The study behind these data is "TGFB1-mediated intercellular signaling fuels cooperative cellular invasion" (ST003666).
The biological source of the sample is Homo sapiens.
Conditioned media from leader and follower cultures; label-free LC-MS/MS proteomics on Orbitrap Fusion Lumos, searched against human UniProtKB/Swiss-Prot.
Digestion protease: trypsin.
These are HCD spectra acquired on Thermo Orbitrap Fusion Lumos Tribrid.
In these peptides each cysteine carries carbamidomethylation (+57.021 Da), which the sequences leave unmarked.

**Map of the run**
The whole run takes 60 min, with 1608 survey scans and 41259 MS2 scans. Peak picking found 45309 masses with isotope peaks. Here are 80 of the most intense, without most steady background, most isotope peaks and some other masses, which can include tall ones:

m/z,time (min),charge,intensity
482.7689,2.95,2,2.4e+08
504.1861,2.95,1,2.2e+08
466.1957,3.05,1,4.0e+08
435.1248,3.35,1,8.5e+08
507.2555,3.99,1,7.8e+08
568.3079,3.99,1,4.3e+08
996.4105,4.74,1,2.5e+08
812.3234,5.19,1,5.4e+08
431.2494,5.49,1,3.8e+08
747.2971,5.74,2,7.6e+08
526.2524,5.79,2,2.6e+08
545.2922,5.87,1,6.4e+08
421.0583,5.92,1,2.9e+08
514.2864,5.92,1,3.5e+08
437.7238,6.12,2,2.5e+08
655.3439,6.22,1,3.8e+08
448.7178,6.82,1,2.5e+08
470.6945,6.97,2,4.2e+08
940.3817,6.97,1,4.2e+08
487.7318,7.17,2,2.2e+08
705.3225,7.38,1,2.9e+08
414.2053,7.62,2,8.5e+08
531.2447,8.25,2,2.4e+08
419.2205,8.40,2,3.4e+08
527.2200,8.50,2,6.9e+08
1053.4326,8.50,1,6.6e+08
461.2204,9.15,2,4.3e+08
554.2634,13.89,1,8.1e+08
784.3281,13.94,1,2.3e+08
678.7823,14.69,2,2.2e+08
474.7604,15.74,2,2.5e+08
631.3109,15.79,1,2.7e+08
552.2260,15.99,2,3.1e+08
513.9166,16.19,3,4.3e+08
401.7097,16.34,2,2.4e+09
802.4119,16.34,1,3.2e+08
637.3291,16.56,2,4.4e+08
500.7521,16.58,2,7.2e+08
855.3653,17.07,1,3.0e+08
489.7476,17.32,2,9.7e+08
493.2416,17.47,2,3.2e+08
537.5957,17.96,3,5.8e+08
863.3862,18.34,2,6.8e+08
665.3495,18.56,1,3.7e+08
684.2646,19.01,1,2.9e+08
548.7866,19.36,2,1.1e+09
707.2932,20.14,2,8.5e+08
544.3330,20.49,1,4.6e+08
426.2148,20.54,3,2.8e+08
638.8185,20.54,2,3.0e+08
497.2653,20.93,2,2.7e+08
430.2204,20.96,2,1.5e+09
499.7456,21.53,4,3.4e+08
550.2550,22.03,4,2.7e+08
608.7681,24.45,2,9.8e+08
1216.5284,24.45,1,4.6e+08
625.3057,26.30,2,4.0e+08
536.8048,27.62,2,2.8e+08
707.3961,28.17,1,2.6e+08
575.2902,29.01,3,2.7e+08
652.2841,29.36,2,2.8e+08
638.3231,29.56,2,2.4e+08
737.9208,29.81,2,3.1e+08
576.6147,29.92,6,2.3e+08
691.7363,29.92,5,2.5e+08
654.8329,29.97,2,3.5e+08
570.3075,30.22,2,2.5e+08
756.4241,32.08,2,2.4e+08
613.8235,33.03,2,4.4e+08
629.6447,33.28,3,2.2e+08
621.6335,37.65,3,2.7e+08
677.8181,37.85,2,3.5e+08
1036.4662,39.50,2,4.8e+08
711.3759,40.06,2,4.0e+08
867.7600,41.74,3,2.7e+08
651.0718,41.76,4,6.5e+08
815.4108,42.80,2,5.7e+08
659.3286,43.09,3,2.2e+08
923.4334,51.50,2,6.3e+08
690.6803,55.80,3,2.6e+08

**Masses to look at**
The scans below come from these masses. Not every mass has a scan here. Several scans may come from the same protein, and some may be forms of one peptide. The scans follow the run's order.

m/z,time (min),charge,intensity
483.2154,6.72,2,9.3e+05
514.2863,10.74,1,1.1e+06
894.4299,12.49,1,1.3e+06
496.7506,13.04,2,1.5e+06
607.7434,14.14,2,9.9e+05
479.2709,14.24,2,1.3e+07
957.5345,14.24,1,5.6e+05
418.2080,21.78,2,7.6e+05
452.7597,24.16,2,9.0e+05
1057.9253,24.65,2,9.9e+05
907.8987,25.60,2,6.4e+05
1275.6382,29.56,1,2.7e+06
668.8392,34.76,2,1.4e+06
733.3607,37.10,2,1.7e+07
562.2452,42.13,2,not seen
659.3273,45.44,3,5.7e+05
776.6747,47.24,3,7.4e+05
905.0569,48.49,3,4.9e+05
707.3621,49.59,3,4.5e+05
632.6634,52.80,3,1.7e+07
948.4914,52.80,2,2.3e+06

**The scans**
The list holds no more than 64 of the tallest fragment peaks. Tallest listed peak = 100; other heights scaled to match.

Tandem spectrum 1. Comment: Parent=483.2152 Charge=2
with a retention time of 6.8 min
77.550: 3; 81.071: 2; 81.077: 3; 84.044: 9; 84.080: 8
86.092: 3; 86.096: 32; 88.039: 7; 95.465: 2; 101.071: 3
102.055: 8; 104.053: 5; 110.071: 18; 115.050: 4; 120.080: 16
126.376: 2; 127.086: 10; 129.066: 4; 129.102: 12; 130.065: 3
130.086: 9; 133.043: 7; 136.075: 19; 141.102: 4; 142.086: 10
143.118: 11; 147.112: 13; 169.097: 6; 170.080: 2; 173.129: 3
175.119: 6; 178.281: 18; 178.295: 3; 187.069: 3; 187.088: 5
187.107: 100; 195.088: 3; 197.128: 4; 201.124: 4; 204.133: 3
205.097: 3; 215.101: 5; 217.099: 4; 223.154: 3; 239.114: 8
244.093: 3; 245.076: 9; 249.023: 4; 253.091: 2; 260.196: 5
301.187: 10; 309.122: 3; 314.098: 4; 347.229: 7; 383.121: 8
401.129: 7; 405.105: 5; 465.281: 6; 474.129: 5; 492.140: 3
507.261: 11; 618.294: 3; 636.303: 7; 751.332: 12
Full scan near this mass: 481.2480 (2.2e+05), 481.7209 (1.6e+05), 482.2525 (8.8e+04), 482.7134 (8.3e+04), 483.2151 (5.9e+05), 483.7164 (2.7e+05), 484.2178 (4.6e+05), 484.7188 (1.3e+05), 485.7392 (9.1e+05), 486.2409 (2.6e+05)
Proposed peptides:
  DVDECSLK | 99%
Assignments: a2 (187.107), imm L/I (86.096), y1 (147.112), y6 (751.332), y1-H2O (129.102), y4 (507.261), imm E-H2O (84.044), y1-NH3 (130.086), DE internal (245.076), imm E (102.055), imm K-NH3 (84.080), a1 (88.039), imm C(cam) (133.043), y5 (636.303), y3 (347.229), b2 (215.101), y2 (260.196), DEC internal (405.105), SL internal (201.124), DECS internal (492.140), SL-CO internal (173.129), y5-H2O (618.294)

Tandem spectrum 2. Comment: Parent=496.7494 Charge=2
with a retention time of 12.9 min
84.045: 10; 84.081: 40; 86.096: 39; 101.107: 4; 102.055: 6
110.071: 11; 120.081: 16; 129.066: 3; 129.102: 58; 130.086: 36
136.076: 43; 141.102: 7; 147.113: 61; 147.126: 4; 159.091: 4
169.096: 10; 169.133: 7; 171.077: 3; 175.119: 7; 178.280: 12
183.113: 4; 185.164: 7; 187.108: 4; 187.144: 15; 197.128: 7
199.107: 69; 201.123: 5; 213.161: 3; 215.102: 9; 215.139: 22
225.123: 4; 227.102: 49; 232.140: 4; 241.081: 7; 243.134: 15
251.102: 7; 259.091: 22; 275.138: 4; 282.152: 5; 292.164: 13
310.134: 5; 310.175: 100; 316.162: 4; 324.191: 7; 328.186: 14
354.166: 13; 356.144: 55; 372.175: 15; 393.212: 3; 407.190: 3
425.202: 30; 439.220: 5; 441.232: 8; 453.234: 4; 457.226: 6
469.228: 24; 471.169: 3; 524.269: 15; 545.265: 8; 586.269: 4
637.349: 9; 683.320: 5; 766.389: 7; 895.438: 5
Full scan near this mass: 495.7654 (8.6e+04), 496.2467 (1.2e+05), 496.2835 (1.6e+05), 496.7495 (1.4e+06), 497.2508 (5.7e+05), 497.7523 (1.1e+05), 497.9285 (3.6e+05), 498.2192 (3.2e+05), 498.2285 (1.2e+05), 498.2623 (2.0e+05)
Proposed peptides:
  PEELVDYK | 99%
Assignments: y2 (310.175), a2 (199.107), y1 (147.113), y1-H2O (129.102), b3 (356.144), b2 (227.102), imm Y (136.076), imm K-NH3 (84.081), imm L/I (86.096), y1-NH3 (130.086), y3 (425.202), b4 (469.228), EL-CO internal (215.139), EE internal (259.091), EL internal (243.134), EEL internal (372.175), y4 (524.269), LVD internal (328.186), y2-H2O (292.164), EEL-H2O internal (354.166), imm E-H2O (84.045), VD internal (215.102), y5 (637.349), a4 (441.232), LV-CO internal (185.164), y6 (766.389), EE-H2O internal (241.081), imm E (102.055), ELVD internal (457.226), y7-H2O 2+ (439.220), y7 (895.438), b6 (683.320), EL-H2O internal (225.123), imm K (101.107), VD-CO internal (187.108), LV internal (213.161), y3-H2O (407.190)

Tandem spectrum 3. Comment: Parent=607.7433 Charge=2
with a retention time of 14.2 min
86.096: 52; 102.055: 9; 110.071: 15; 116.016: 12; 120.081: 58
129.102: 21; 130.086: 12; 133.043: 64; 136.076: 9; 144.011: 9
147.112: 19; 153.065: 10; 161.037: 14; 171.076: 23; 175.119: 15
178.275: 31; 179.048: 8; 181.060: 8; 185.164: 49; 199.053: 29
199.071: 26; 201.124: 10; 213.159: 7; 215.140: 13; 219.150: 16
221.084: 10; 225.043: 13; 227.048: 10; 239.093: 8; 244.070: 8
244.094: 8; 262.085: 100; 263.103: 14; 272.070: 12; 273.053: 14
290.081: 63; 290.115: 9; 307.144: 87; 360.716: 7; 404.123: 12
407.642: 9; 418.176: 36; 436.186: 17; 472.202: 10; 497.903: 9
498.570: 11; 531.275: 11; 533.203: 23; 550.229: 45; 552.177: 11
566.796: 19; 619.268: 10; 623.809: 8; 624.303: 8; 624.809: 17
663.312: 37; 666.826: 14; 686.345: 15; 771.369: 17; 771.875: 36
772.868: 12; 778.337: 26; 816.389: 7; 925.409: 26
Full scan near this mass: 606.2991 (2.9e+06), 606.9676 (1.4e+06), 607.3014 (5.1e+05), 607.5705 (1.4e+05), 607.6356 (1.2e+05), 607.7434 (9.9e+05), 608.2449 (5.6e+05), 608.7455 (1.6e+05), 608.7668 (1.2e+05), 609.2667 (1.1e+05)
Proposed peptides:
  CEFDINECK | 99%
Assignments: a2 (262.085), y2 (307.144), a1 (133.043), b2 (290.081), imm F (120.081), imm L/I (86.096), y4 (550.229), y5 (663.312), y3-H2O (418.176), y7 (925.409), y6 (778.337), y4-NH3 (533.203), y1-H2O (129.102), y1 (147.112), y3 (436.186), FD internal (263.103), y1-NH3 (130.086), b2-H2O (272.070), NEC internal (404.123), b4 (552.177), DINE internal (472.202), imm E (102.055), y2-NH3 (290.115), NE internal (244.094)

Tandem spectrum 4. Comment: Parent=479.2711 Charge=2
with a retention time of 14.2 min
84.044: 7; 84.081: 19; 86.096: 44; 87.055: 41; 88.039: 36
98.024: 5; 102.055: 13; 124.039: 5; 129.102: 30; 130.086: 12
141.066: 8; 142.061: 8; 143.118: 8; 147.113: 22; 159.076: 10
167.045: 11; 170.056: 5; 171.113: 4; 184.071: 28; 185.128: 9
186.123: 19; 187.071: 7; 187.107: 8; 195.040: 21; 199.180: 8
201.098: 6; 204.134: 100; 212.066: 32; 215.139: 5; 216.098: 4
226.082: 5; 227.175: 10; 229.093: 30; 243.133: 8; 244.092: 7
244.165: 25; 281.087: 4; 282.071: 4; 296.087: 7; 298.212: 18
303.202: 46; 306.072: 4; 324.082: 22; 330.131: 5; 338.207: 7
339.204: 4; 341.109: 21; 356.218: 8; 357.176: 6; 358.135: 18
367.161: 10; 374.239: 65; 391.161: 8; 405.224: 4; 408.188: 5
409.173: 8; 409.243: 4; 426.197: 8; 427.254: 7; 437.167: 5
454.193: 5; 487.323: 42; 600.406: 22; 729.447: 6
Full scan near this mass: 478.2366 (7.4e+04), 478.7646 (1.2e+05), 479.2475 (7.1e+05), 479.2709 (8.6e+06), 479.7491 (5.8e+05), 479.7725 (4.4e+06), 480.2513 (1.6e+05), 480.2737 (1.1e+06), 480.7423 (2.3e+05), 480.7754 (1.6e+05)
Proposed peptides:
  NNELIAVGK | 99%
Assignments: y2 (204.134), y4 (374.239), y3 (303.202), imm L/I (86.096), y5 (487.323), a1 (87.055), b2-NH3 (212.066), b2 (229.093), y1-H2O (129.102), y5 2+ (244.165), y1 (147.113), y6 (600.406), b3-NH3 (341.109), y2-H2O (186.123), imm K-NH3 (84.081), b3 (358.135), LIA internal (298.212), imm E (102.055), y1-NH3 (130.086), LI internal (227.175), IA internal (185.128), EL internal (243.133), AV-CO internal (143.118), ELI internal (356.218), y2-NH3 (187.107), LI-CO internal (199.180), ELIA internal (427.254), ELI-H2O internal (338.207), imm E-H2O (84.044), NE internal (244.092), NEL internal (357.176), a2 (201.098), y7 (729.447), NE-H2O internal (226.082), EL-CO internal (215.139), b4-NH3 (454.193), NE-CO internal (216.098), AV internal (171.113)

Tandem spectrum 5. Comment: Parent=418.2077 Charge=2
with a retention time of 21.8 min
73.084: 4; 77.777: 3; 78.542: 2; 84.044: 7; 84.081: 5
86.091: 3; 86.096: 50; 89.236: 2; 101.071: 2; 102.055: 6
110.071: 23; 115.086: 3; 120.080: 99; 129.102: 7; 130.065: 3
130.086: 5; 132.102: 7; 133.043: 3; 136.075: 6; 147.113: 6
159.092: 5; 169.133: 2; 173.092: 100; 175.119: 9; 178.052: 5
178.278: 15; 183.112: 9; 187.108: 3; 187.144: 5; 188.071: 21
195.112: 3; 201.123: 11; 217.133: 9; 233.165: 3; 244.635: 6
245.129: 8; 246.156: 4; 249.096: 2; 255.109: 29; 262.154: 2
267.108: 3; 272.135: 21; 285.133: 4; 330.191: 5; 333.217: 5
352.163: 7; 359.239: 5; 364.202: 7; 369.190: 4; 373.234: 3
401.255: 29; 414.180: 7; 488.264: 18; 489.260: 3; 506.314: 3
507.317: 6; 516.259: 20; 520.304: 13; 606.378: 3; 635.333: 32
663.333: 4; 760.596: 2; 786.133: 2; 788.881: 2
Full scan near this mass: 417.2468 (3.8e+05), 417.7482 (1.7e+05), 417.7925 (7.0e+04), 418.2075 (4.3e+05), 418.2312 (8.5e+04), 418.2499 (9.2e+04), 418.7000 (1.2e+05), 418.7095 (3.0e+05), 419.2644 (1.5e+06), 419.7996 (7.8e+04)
Proposed peptides:
  DRPFFPG | 75%
Assignments: y2 (173.092), imm F (120.080), a5 (635.333), b2-NH3 (255.109), b2 (272.135), b4 (516.259), a4 (488.264), PF-CO internal (217.133), PF internal (245.129), b3-NH3 (352.163), b5 (663.333), b3 (369.190)

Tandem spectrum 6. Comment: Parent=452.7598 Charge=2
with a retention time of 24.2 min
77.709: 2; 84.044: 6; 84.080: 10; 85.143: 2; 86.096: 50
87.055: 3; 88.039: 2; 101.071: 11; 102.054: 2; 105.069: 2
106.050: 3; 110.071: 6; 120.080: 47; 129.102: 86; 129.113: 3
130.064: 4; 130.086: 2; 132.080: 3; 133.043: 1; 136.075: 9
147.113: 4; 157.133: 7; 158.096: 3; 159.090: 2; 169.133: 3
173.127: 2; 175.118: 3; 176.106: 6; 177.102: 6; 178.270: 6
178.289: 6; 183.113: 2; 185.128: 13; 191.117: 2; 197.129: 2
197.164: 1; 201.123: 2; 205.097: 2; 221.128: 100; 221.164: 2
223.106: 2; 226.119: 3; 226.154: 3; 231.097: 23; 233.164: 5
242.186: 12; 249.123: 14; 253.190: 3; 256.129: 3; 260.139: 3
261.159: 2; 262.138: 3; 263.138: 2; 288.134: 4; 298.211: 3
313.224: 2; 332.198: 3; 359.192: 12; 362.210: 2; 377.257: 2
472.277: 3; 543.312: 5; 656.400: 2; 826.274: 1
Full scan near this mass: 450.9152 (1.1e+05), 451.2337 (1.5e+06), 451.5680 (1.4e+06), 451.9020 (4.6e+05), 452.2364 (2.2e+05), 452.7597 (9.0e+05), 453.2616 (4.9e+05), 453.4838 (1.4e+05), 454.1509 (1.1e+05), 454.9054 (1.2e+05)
Proposed peptides:
  TFIAIKPD | 65%
Assignments: a2 (221.128), imm L/I (86.096), imm F (120.080), y2 (231.097), b2 (249.123), IA internal (185.128), y3 (359.192), IK internal (242.186), imm K-NH3 (84.080), IA-CO internal (157.133), y5 (543.312), FI-CO internal (233.164), KP internal (226.154), y4 (472.277), IAI internal (298.211), FIA internal (332.198), imm D (88.039), b3 (362.210), AIK internal (313.224), y6 (656.400), FI internal (261.159)

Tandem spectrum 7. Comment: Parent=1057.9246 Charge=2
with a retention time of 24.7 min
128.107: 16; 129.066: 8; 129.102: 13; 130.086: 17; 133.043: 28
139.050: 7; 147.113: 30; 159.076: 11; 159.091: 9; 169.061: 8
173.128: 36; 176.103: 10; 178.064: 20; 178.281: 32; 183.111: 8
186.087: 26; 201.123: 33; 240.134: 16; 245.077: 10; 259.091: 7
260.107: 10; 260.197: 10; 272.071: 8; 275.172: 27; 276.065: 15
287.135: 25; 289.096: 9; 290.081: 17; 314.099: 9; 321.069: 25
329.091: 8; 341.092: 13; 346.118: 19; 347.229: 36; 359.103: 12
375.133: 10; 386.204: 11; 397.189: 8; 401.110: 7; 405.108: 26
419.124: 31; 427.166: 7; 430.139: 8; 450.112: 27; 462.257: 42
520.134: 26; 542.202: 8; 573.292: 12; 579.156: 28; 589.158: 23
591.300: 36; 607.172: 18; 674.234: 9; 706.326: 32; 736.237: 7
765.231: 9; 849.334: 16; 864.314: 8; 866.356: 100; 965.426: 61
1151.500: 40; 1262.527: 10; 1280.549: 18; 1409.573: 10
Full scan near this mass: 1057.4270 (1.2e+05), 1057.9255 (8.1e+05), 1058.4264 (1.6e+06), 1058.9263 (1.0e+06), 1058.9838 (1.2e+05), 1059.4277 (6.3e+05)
Proposed peptides:
  VTGQCCEEWVCDEDSIK | 99%
Assignments: y7 (866.356), y8 (965.426), y4 (462.257), y9 (1151.500), a2 (173.128), y5 (591.300), y3 (347.229), b2 (201.123), y6 (706.326), CEE internal (419.124), y1 (147.113), imm C(cam) (133.043), CCEE internal (579.156), CCE internal (450.112), GQ internal (186.087), CDE internal (405.108), CDED internal (520.134), TGQ internal (287.135), CC internal (321.069), GQC internal (346.118), y10 (1280.549), CE internal (290.081), y1-NH3 (130.086), y7-NH3 (849.334), b3-H2O (240.134), CD internal (276.065), y1-H2O (129.102), y5-H2O (573.292), b4 (386.204), TG internal (159.076), VC internal (260.107), y10-H2O (1262.527), y2 (260.197), DE internal (245.077), VCD internal (375.133), imm W (159.091), QC internal (289.096), b2-H2O (183.111), CE-H2O internal (272.071), EE internal (259.091), CEE-H2O internal (401.110)

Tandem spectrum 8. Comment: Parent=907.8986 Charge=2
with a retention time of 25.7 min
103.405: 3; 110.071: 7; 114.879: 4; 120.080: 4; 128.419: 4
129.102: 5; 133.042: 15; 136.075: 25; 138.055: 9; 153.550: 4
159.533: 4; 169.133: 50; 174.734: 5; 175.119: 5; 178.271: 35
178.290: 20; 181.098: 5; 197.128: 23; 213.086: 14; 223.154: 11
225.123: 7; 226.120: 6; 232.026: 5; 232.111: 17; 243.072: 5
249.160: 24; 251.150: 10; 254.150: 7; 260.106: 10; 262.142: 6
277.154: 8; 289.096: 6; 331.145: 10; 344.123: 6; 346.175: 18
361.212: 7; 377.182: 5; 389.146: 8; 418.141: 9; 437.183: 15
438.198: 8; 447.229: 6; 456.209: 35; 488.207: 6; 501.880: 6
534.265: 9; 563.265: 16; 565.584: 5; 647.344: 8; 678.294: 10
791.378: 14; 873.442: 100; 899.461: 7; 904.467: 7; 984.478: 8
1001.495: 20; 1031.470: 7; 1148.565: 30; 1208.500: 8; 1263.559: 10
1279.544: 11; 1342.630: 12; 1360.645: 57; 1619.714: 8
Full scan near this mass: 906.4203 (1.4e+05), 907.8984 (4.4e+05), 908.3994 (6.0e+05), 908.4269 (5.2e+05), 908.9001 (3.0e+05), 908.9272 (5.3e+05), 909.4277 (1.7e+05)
Proposed peptides:
  IYCVACQELDSDVDK | 99%
Assignments: imm Y (136.075), a2 (249.160), y5 (563.265), b3 (437.183), imm C(cam) (133.042), y7 (791.378), y11 (1279.544), y6 (678.294), y10 (1208.500), b2 (277.154), y3 (361.212), y2 (262.142), y1-H2O (129.102)

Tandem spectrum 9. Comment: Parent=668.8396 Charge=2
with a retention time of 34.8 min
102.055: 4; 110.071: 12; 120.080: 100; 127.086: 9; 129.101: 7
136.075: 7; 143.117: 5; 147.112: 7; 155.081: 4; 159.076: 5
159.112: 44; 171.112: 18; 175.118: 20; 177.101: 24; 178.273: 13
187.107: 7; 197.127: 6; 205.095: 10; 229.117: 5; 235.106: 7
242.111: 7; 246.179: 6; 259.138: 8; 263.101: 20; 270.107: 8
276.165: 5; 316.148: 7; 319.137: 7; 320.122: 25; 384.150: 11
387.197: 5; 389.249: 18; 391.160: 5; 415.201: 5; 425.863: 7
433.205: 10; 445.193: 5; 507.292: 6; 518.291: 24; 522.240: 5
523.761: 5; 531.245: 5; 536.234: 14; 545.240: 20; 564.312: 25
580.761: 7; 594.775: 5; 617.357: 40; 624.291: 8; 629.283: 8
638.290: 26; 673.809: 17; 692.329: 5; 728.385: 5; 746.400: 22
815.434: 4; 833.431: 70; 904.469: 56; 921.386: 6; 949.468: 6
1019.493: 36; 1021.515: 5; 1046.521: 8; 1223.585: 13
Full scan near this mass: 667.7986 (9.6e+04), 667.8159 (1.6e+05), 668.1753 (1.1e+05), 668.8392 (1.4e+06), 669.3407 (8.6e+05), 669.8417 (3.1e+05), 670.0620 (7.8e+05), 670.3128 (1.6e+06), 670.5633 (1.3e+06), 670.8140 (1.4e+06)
Proposed peptides:
  LGFDASEVELTR | 99%
Assignments: imm F (120.080), y7 (833.431), y8 (904.469), y5 (617.357), y9 (1019.493), GFD internal (320.122), GF-CO internal (177.101), y4 (518.291), y6 (746.400), FD internal (263.101), y1 (175.118), y3 (389.249), b2 (171.112), y11 (1223.585), GF internal (205.095), b4 (433.205), y2-NH3 (259.138), SEV internal (316.148), FD-CO internal (235.106), y2 (276.165), SEVE internal (445.193), a2 (143.117), GFDA internal (391.160), AS internal (159.076), EV internal (229.117), y6-H2O (728.385), imm E (102.055)

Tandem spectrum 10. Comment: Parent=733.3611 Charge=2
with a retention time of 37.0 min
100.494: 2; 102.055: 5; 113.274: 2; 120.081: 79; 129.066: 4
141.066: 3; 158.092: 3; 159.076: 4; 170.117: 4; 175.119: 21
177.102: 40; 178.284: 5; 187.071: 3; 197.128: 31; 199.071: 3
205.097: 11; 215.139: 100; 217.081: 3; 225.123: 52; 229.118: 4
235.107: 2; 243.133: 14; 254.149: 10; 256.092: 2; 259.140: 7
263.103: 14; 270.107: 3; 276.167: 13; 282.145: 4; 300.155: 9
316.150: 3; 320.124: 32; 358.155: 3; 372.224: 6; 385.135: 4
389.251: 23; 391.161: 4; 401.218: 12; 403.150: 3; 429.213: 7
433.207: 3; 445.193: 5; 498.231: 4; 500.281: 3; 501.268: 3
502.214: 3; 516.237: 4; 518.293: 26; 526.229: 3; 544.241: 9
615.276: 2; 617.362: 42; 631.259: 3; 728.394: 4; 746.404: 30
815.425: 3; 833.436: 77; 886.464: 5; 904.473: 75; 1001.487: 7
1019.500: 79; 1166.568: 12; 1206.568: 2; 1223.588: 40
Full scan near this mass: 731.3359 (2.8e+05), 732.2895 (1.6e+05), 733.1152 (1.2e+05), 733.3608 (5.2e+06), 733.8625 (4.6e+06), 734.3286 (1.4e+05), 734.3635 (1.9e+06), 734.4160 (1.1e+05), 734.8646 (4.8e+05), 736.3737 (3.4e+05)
Relative to scan 9, this peptide measures about 129.04 Da heavier. Recurring here: that scan's y3, y4, y5, y6, y7, y8, y9 and y11. Moved by the same mass: scan 9's b2 to 300.155 (b3 here).
Proposed peptides:
  ELGFDASEVELTR | 99%
Assignments: a2 (215.139), imm F (120.081), y9 (1019.500), y7 (833.436), y8 (904.473), b2-H2O (225.123), y5 (617.362), GF-CO internal (177.102), y11 (1223.588), GFD internal (320.124), y6 (746.404), y4 (518.293), y3 (389.251), y1 (175.119), b2 (243.133), FD internal (263.103), y2 (276.167), y10 (1166.568), GF internal (205.097), b5-H2O (544.241), b3 (300.155), y2-NH3 (259.140), y9-H2O (1001.487), b4-H2O (429.213), y3-NH3 (372.224), y8-H2O (886.464), a1 (102.055), SEVE internal (445.193), y6-H2O (728.394), EV internal (229.118), AS internal (159.076), b3-H2O (282.145), GFDA internal (391.161), SEV internal (316.150), y7-H2O (815.425), AS-H2O internal (141.066), SE internal (217.081), SE-H2O internal (199.071), LGFD internal (433.207), y4-H2O (500.281), y1-NH3 (158.092), y4-NH3 (501.268), DA internal (187.071), b6-H2O (615.276), y11-NH3 (1206.568), FD-CO internal (235.107)

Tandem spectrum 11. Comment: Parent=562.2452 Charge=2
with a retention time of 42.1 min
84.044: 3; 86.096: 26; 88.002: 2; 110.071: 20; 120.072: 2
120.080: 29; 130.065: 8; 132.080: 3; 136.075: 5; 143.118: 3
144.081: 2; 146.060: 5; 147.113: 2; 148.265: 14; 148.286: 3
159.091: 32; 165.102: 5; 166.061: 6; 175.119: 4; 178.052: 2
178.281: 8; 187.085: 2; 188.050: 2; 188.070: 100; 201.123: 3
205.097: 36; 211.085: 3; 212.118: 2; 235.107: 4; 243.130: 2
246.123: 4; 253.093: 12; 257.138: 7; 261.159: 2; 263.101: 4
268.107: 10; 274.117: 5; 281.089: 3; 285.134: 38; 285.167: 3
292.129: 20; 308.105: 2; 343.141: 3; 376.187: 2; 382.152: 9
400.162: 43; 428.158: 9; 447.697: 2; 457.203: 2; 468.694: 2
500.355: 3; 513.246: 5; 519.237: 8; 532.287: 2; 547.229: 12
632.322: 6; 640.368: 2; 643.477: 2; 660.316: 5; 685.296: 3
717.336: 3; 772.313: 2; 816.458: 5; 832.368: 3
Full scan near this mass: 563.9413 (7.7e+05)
Proposed peptides:
  FHDFLGDSW | 99%
Assignments: b3 (400.162), b2 (285.134), y1 (205.097), imm W (159.091), imm F (120.080), imm L/I (86.096), y2 (292.129), imm H (110.071), HD internal (253.093), b4 (547.229), b3-H2O (382.152), a4 (519.237), a2 (257.138), a5 (632.322), b5 (660.316), b4 2+ (274.117), HDFL internal (513.246), DF-CO internal (235.107), DF internal (263.101), b7 (832.368), b6 (717.336), y1-H2O (187.085), FL internal (261.159), DFL internal (376.187)

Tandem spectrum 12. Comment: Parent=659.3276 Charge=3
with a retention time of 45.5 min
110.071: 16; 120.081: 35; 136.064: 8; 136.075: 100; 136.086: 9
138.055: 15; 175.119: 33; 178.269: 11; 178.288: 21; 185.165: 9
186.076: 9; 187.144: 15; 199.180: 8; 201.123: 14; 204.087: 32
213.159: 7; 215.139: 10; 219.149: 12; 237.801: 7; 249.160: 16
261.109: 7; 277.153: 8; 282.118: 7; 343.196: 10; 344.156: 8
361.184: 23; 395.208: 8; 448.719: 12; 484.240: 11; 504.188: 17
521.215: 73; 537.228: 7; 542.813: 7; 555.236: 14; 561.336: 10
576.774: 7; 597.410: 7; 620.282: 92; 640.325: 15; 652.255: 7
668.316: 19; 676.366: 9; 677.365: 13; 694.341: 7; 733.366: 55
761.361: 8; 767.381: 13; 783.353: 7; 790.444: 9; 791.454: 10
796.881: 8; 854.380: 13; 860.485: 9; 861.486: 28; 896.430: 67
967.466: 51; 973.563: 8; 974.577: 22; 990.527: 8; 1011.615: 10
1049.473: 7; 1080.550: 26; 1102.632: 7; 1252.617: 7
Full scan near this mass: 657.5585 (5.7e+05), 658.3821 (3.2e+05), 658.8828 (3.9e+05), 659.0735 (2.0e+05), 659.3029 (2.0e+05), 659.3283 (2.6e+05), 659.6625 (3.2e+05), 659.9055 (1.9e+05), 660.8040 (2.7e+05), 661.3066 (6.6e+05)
Proposed peptides: unidentified
Part of the spectrum fits: TLQLALDLVSSR, charge 2, m/z 658.38; its peaks: y1 (175.119), b2 (215.139), b3 (343.196), y5 (561.336), y6 (676.366), y8 (860.485), y9 (973.563)

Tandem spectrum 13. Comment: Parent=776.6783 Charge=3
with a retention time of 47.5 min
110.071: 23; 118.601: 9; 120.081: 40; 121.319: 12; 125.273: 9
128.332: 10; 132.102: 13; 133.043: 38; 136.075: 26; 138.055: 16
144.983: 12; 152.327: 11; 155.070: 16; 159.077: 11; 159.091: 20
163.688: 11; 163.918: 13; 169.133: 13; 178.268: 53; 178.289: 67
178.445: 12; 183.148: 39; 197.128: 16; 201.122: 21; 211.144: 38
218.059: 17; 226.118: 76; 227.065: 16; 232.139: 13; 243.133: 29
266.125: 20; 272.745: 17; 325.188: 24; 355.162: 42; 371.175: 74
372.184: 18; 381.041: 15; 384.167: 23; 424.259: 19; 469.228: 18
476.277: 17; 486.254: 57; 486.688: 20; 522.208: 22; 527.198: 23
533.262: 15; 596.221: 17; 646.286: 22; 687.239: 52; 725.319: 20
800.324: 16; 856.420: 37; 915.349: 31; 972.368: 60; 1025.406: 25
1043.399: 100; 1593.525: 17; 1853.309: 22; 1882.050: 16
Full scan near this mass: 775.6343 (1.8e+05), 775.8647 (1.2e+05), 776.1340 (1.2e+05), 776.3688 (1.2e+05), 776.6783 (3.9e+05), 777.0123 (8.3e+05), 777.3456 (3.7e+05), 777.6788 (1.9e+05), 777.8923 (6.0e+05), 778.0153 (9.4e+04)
Proposed peptides:
  HQCTCIDGAVGCIPLCPQEL | 99%
Assignments: b9 (1043.399), CIP internal (371.175), b8 (972.368), y4 (486.254), b5 (687.239), PQE internal (355.162), imm C(cam) (133.043), y7 (856.420), b7 (915.349), y2-H2O (243.133), b9-H2O (1025.406), imm H (110.071), b4 (527.198), y5 (646.286), b9 2+ (522.208), b8 2+ (486.688), b2 (266.125), y4-NH3 (469.228), y3-NH3 (372.184), b6 (800.324), y1 (132.102)

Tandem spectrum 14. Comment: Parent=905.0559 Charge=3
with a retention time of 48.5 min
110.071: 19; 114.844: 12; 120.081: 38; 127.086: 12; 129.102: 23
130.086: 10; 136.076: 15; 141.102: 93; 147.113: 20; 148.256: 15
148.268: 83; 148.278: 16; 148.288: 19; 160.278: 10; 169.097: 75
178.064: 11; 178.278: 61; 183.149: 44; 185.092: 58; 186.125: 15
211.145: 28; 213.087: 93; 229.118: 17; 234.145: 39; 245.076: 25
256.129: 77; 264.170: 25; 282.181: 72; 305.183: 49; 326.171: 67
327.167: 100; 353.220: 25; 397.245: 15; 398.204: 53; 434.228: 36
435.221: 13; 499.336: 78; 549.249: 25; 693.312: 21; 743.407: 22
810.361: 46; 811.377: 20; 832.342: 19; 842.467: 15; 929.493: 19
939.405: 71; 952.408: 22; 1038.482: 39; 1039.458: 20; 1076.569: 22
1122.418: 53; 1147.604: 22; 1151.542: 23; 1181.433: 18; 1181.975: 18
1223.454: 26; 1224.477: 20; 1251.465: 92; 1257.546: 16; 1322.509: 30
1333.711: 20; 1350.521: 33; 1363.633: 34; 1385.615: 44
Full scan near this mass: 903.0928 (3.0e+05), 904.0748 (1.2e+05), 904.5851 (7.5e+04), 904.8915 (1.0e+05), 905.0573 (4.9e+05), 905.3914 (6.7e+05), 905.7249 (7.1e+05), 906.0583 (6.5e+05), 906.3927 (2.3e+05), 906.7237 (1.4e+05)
Proposed peptides:
  APLATGEDDDDEVPDLVENFDEASK with a sodium ion in place of a proton (+21.982 Da) (unlocalised) | 90%
Assignments: a2 (141.102), b12 (1251.465), b2 (169.097), b3 (282.181), y8 (939.405), EVP internal (326.171), b11 (1122.418), y3 (305.183), y7 (810.361), y9 (1038.482), y2 (234.145), imm F (120.081), y4 (434.228), y12 (1363.633), b13 (1350.521), b3-H2O (264.170), b4 (353.220), y5 (549.249), y1-H2O (129.102), y10 (1151.542), y1 (147.113), y1-NH3 (130.086)

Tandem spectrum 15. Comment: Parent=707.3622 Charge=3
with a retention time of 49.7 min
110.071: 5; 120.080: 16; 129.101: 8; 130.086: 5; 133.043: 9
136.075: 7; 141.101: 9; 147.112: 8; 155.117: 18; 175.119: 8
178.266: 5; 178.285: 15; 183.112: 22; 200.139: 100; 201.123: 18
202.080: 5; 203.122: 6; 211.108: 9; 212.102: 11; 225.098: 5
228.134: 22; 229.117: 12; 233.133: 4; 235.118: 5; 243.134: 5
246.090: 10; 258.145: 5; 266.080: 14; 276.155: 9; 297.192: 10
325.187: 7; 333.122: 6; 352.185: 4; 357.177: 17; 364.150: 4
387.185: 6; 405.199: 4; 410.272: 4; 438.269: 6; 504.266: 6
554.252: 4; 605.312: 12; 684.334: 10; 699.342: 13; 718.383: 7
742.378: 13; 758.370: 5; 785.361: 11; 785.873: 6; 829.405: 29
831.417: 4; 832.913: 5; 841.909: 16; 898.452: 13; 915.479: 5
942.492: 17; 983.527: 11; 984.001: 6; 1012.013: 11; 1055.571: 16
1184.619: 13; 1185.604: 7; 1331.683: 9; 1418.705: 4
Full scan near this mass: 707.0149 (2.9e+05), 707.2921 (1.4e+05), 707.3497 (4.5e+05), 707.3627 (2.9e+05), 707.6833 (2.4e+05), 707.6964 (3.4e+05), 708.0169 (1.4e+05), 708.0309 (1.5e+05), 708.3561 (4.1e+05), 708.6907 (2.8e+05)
Proposed peptides:
  PGGLLLGDVAPNFEANTTVGR, carrying a sodium ion in place of a proton (+21.982 Da) at an undetermined site | 40%
Assignments: y16 2+ (841.909), imm F (120.080), y17 2+ (898.452), y13 2+ (699.342), b3 (212.102), y15 2+ (785.361), y20 2+ (1012.013), a4 (297.192), y1 (175.119), y7 (718.383), b4 (325.187), b5 (438.269)

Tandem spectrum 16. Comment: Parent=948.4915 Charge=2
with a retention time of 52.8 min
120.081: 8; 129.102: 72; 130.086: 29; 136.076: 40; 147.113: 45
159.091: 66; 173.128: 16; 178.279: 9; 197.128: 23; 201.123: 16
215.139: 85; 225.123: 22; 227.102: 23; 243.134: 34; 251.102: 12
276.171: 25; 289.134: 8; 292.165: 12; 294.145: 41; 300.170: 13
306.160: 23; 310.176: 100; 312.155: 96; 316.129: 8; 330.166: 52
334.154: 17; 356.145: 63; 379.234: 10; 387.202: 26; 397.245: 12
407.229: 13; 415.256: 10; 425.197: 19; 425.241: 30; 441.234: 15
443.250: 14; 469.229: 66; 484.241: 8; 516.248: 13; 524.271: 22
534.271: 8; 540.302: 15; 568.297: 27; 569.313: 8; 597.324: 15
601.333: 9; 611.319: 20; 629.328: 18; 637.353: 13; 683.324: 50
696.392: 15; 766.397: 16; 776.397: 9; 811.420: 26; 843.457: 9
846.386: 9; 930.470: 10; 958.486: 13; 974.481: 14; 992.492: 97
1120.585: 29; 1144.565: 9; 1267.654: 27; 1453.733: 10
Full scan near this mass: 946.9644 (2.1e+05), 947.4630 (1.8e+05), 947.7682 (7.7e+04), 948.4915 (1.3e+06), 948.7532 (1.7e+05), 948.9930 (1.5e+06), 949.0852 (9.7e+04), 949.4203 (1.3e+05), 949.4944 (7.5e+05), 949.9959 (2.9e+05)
Relative to scan 2, this peptide measures about 903.48 Da heavier. The peaks in common include that scan's y1, y2, y4, y5 and y6.
Proposed peptides:
  EISLWFKPEELVDYK | 99%
Assignments: y2 (310.176), y8 (992.492), b3-H2O (312.155), a2 (215.139), y1-H2O (129.102), imm W (159.091), PEEL internal (469.229), PEE internal (356.145), b3 (330.166), PEELVD internal (683.324), y1 (147.113), imm Y (136.076), b2 (243.134), b4-H2O (425.241), y1-NH3 (130.086), y9 (1120.585), y10 (1267.654), PEELV internal (568.297), SLW internal (387.202), FK internal (276.171), WF-CO internal (306.160), PE internal (227.102), b2-H2O (225.123), y4 (524.271), b5-H2O (611.319), b5 (629.328), WF internal (334.154), IS internal (201.123), IS-CO internal (173.128), y6 (766.397), y8-H2O (974.481), b4 (443.250), y5 (637.353), LW internal (300.170), y2-H2O (292.165), a4 (415.256), y11 (1453.733), a5 (601.333), b6 (776.397), KPEE internal (484.241), imm F (120.081), SLWF internal (534.271)

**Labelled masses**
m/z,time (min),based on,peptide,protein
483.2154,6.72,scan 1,DVDECSLK,PROS1
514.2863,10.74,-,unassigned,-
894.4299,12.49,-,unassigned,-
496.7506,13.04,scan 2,PEELVDYK,NME2 (or a close relative)
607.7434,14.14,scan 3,CEFDINECK,PROS1
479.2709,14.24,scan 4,NNELIAVGK,CCN1
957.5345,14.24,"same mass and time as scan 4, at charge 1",NNELIAVGK,CCN1
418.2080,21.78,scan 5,DRPFFPG (uncertain),"NME2 (or a close relative), if the peptide is right"
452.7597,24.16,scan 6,TFIAIKPD (uncertain),"NME2 (or a close relative), if the peptide is right"
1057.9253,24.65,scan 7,VTGQCCEEWVCDEDSIK,CCN1
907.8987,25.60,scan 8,IYCVACQELDSDVDK,ZNRD2
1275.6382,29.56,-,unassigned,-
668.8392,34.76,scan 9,LGFDASEVELTR,CCN1
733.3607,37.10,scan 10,ELGFDASEVELTR,CCN1
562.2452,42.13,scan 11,FHDFLGDSW,PRDX6
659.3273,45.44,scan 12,unassigned,-
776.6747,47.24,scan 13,HQCTCIDGAVGCIPLCPQEL,CCN1
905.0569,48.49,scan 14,APLATGEDDDDEVPDLVENFDEASK with a sodium ion in place of a proton (+21.982 Da) (unlocalised),BTF3
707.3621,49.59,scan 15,PGGLLLGDVAPNFEANTTVGR with a sodium ion in place of a proton (+21.982 Da); the site is not settled (only a guess),"PRDX6, if the peptide is right"
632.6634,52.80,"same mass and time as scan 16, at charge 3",EISLWFKPEELVDYK,NME2
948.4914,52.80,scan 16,EISLWFKPEELVDYK,NME2

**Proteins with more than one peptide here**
- Scans 1 and 3: 2 peptides of Vitamin K-dependent protein S (PROS1, P07225). These scans cover residues 154-162 and 201-208 of its 676 residues.
- Scans 2 and 16: 2 peptides of Nucleoside diphosphate kinase B (NME2, P22392). These scans cover residues 129-143 of its 152 residues. 1 of the peptides could also come from a close relative. Scans 5 and 6 may belong here too.
- Scans 4, 7, 9, 10 and 13: 5 peptides of CCN family member 1 (CCN1, O00622). These scans cover residues 119-138, 153-169 and 182-203 of its 381 residues.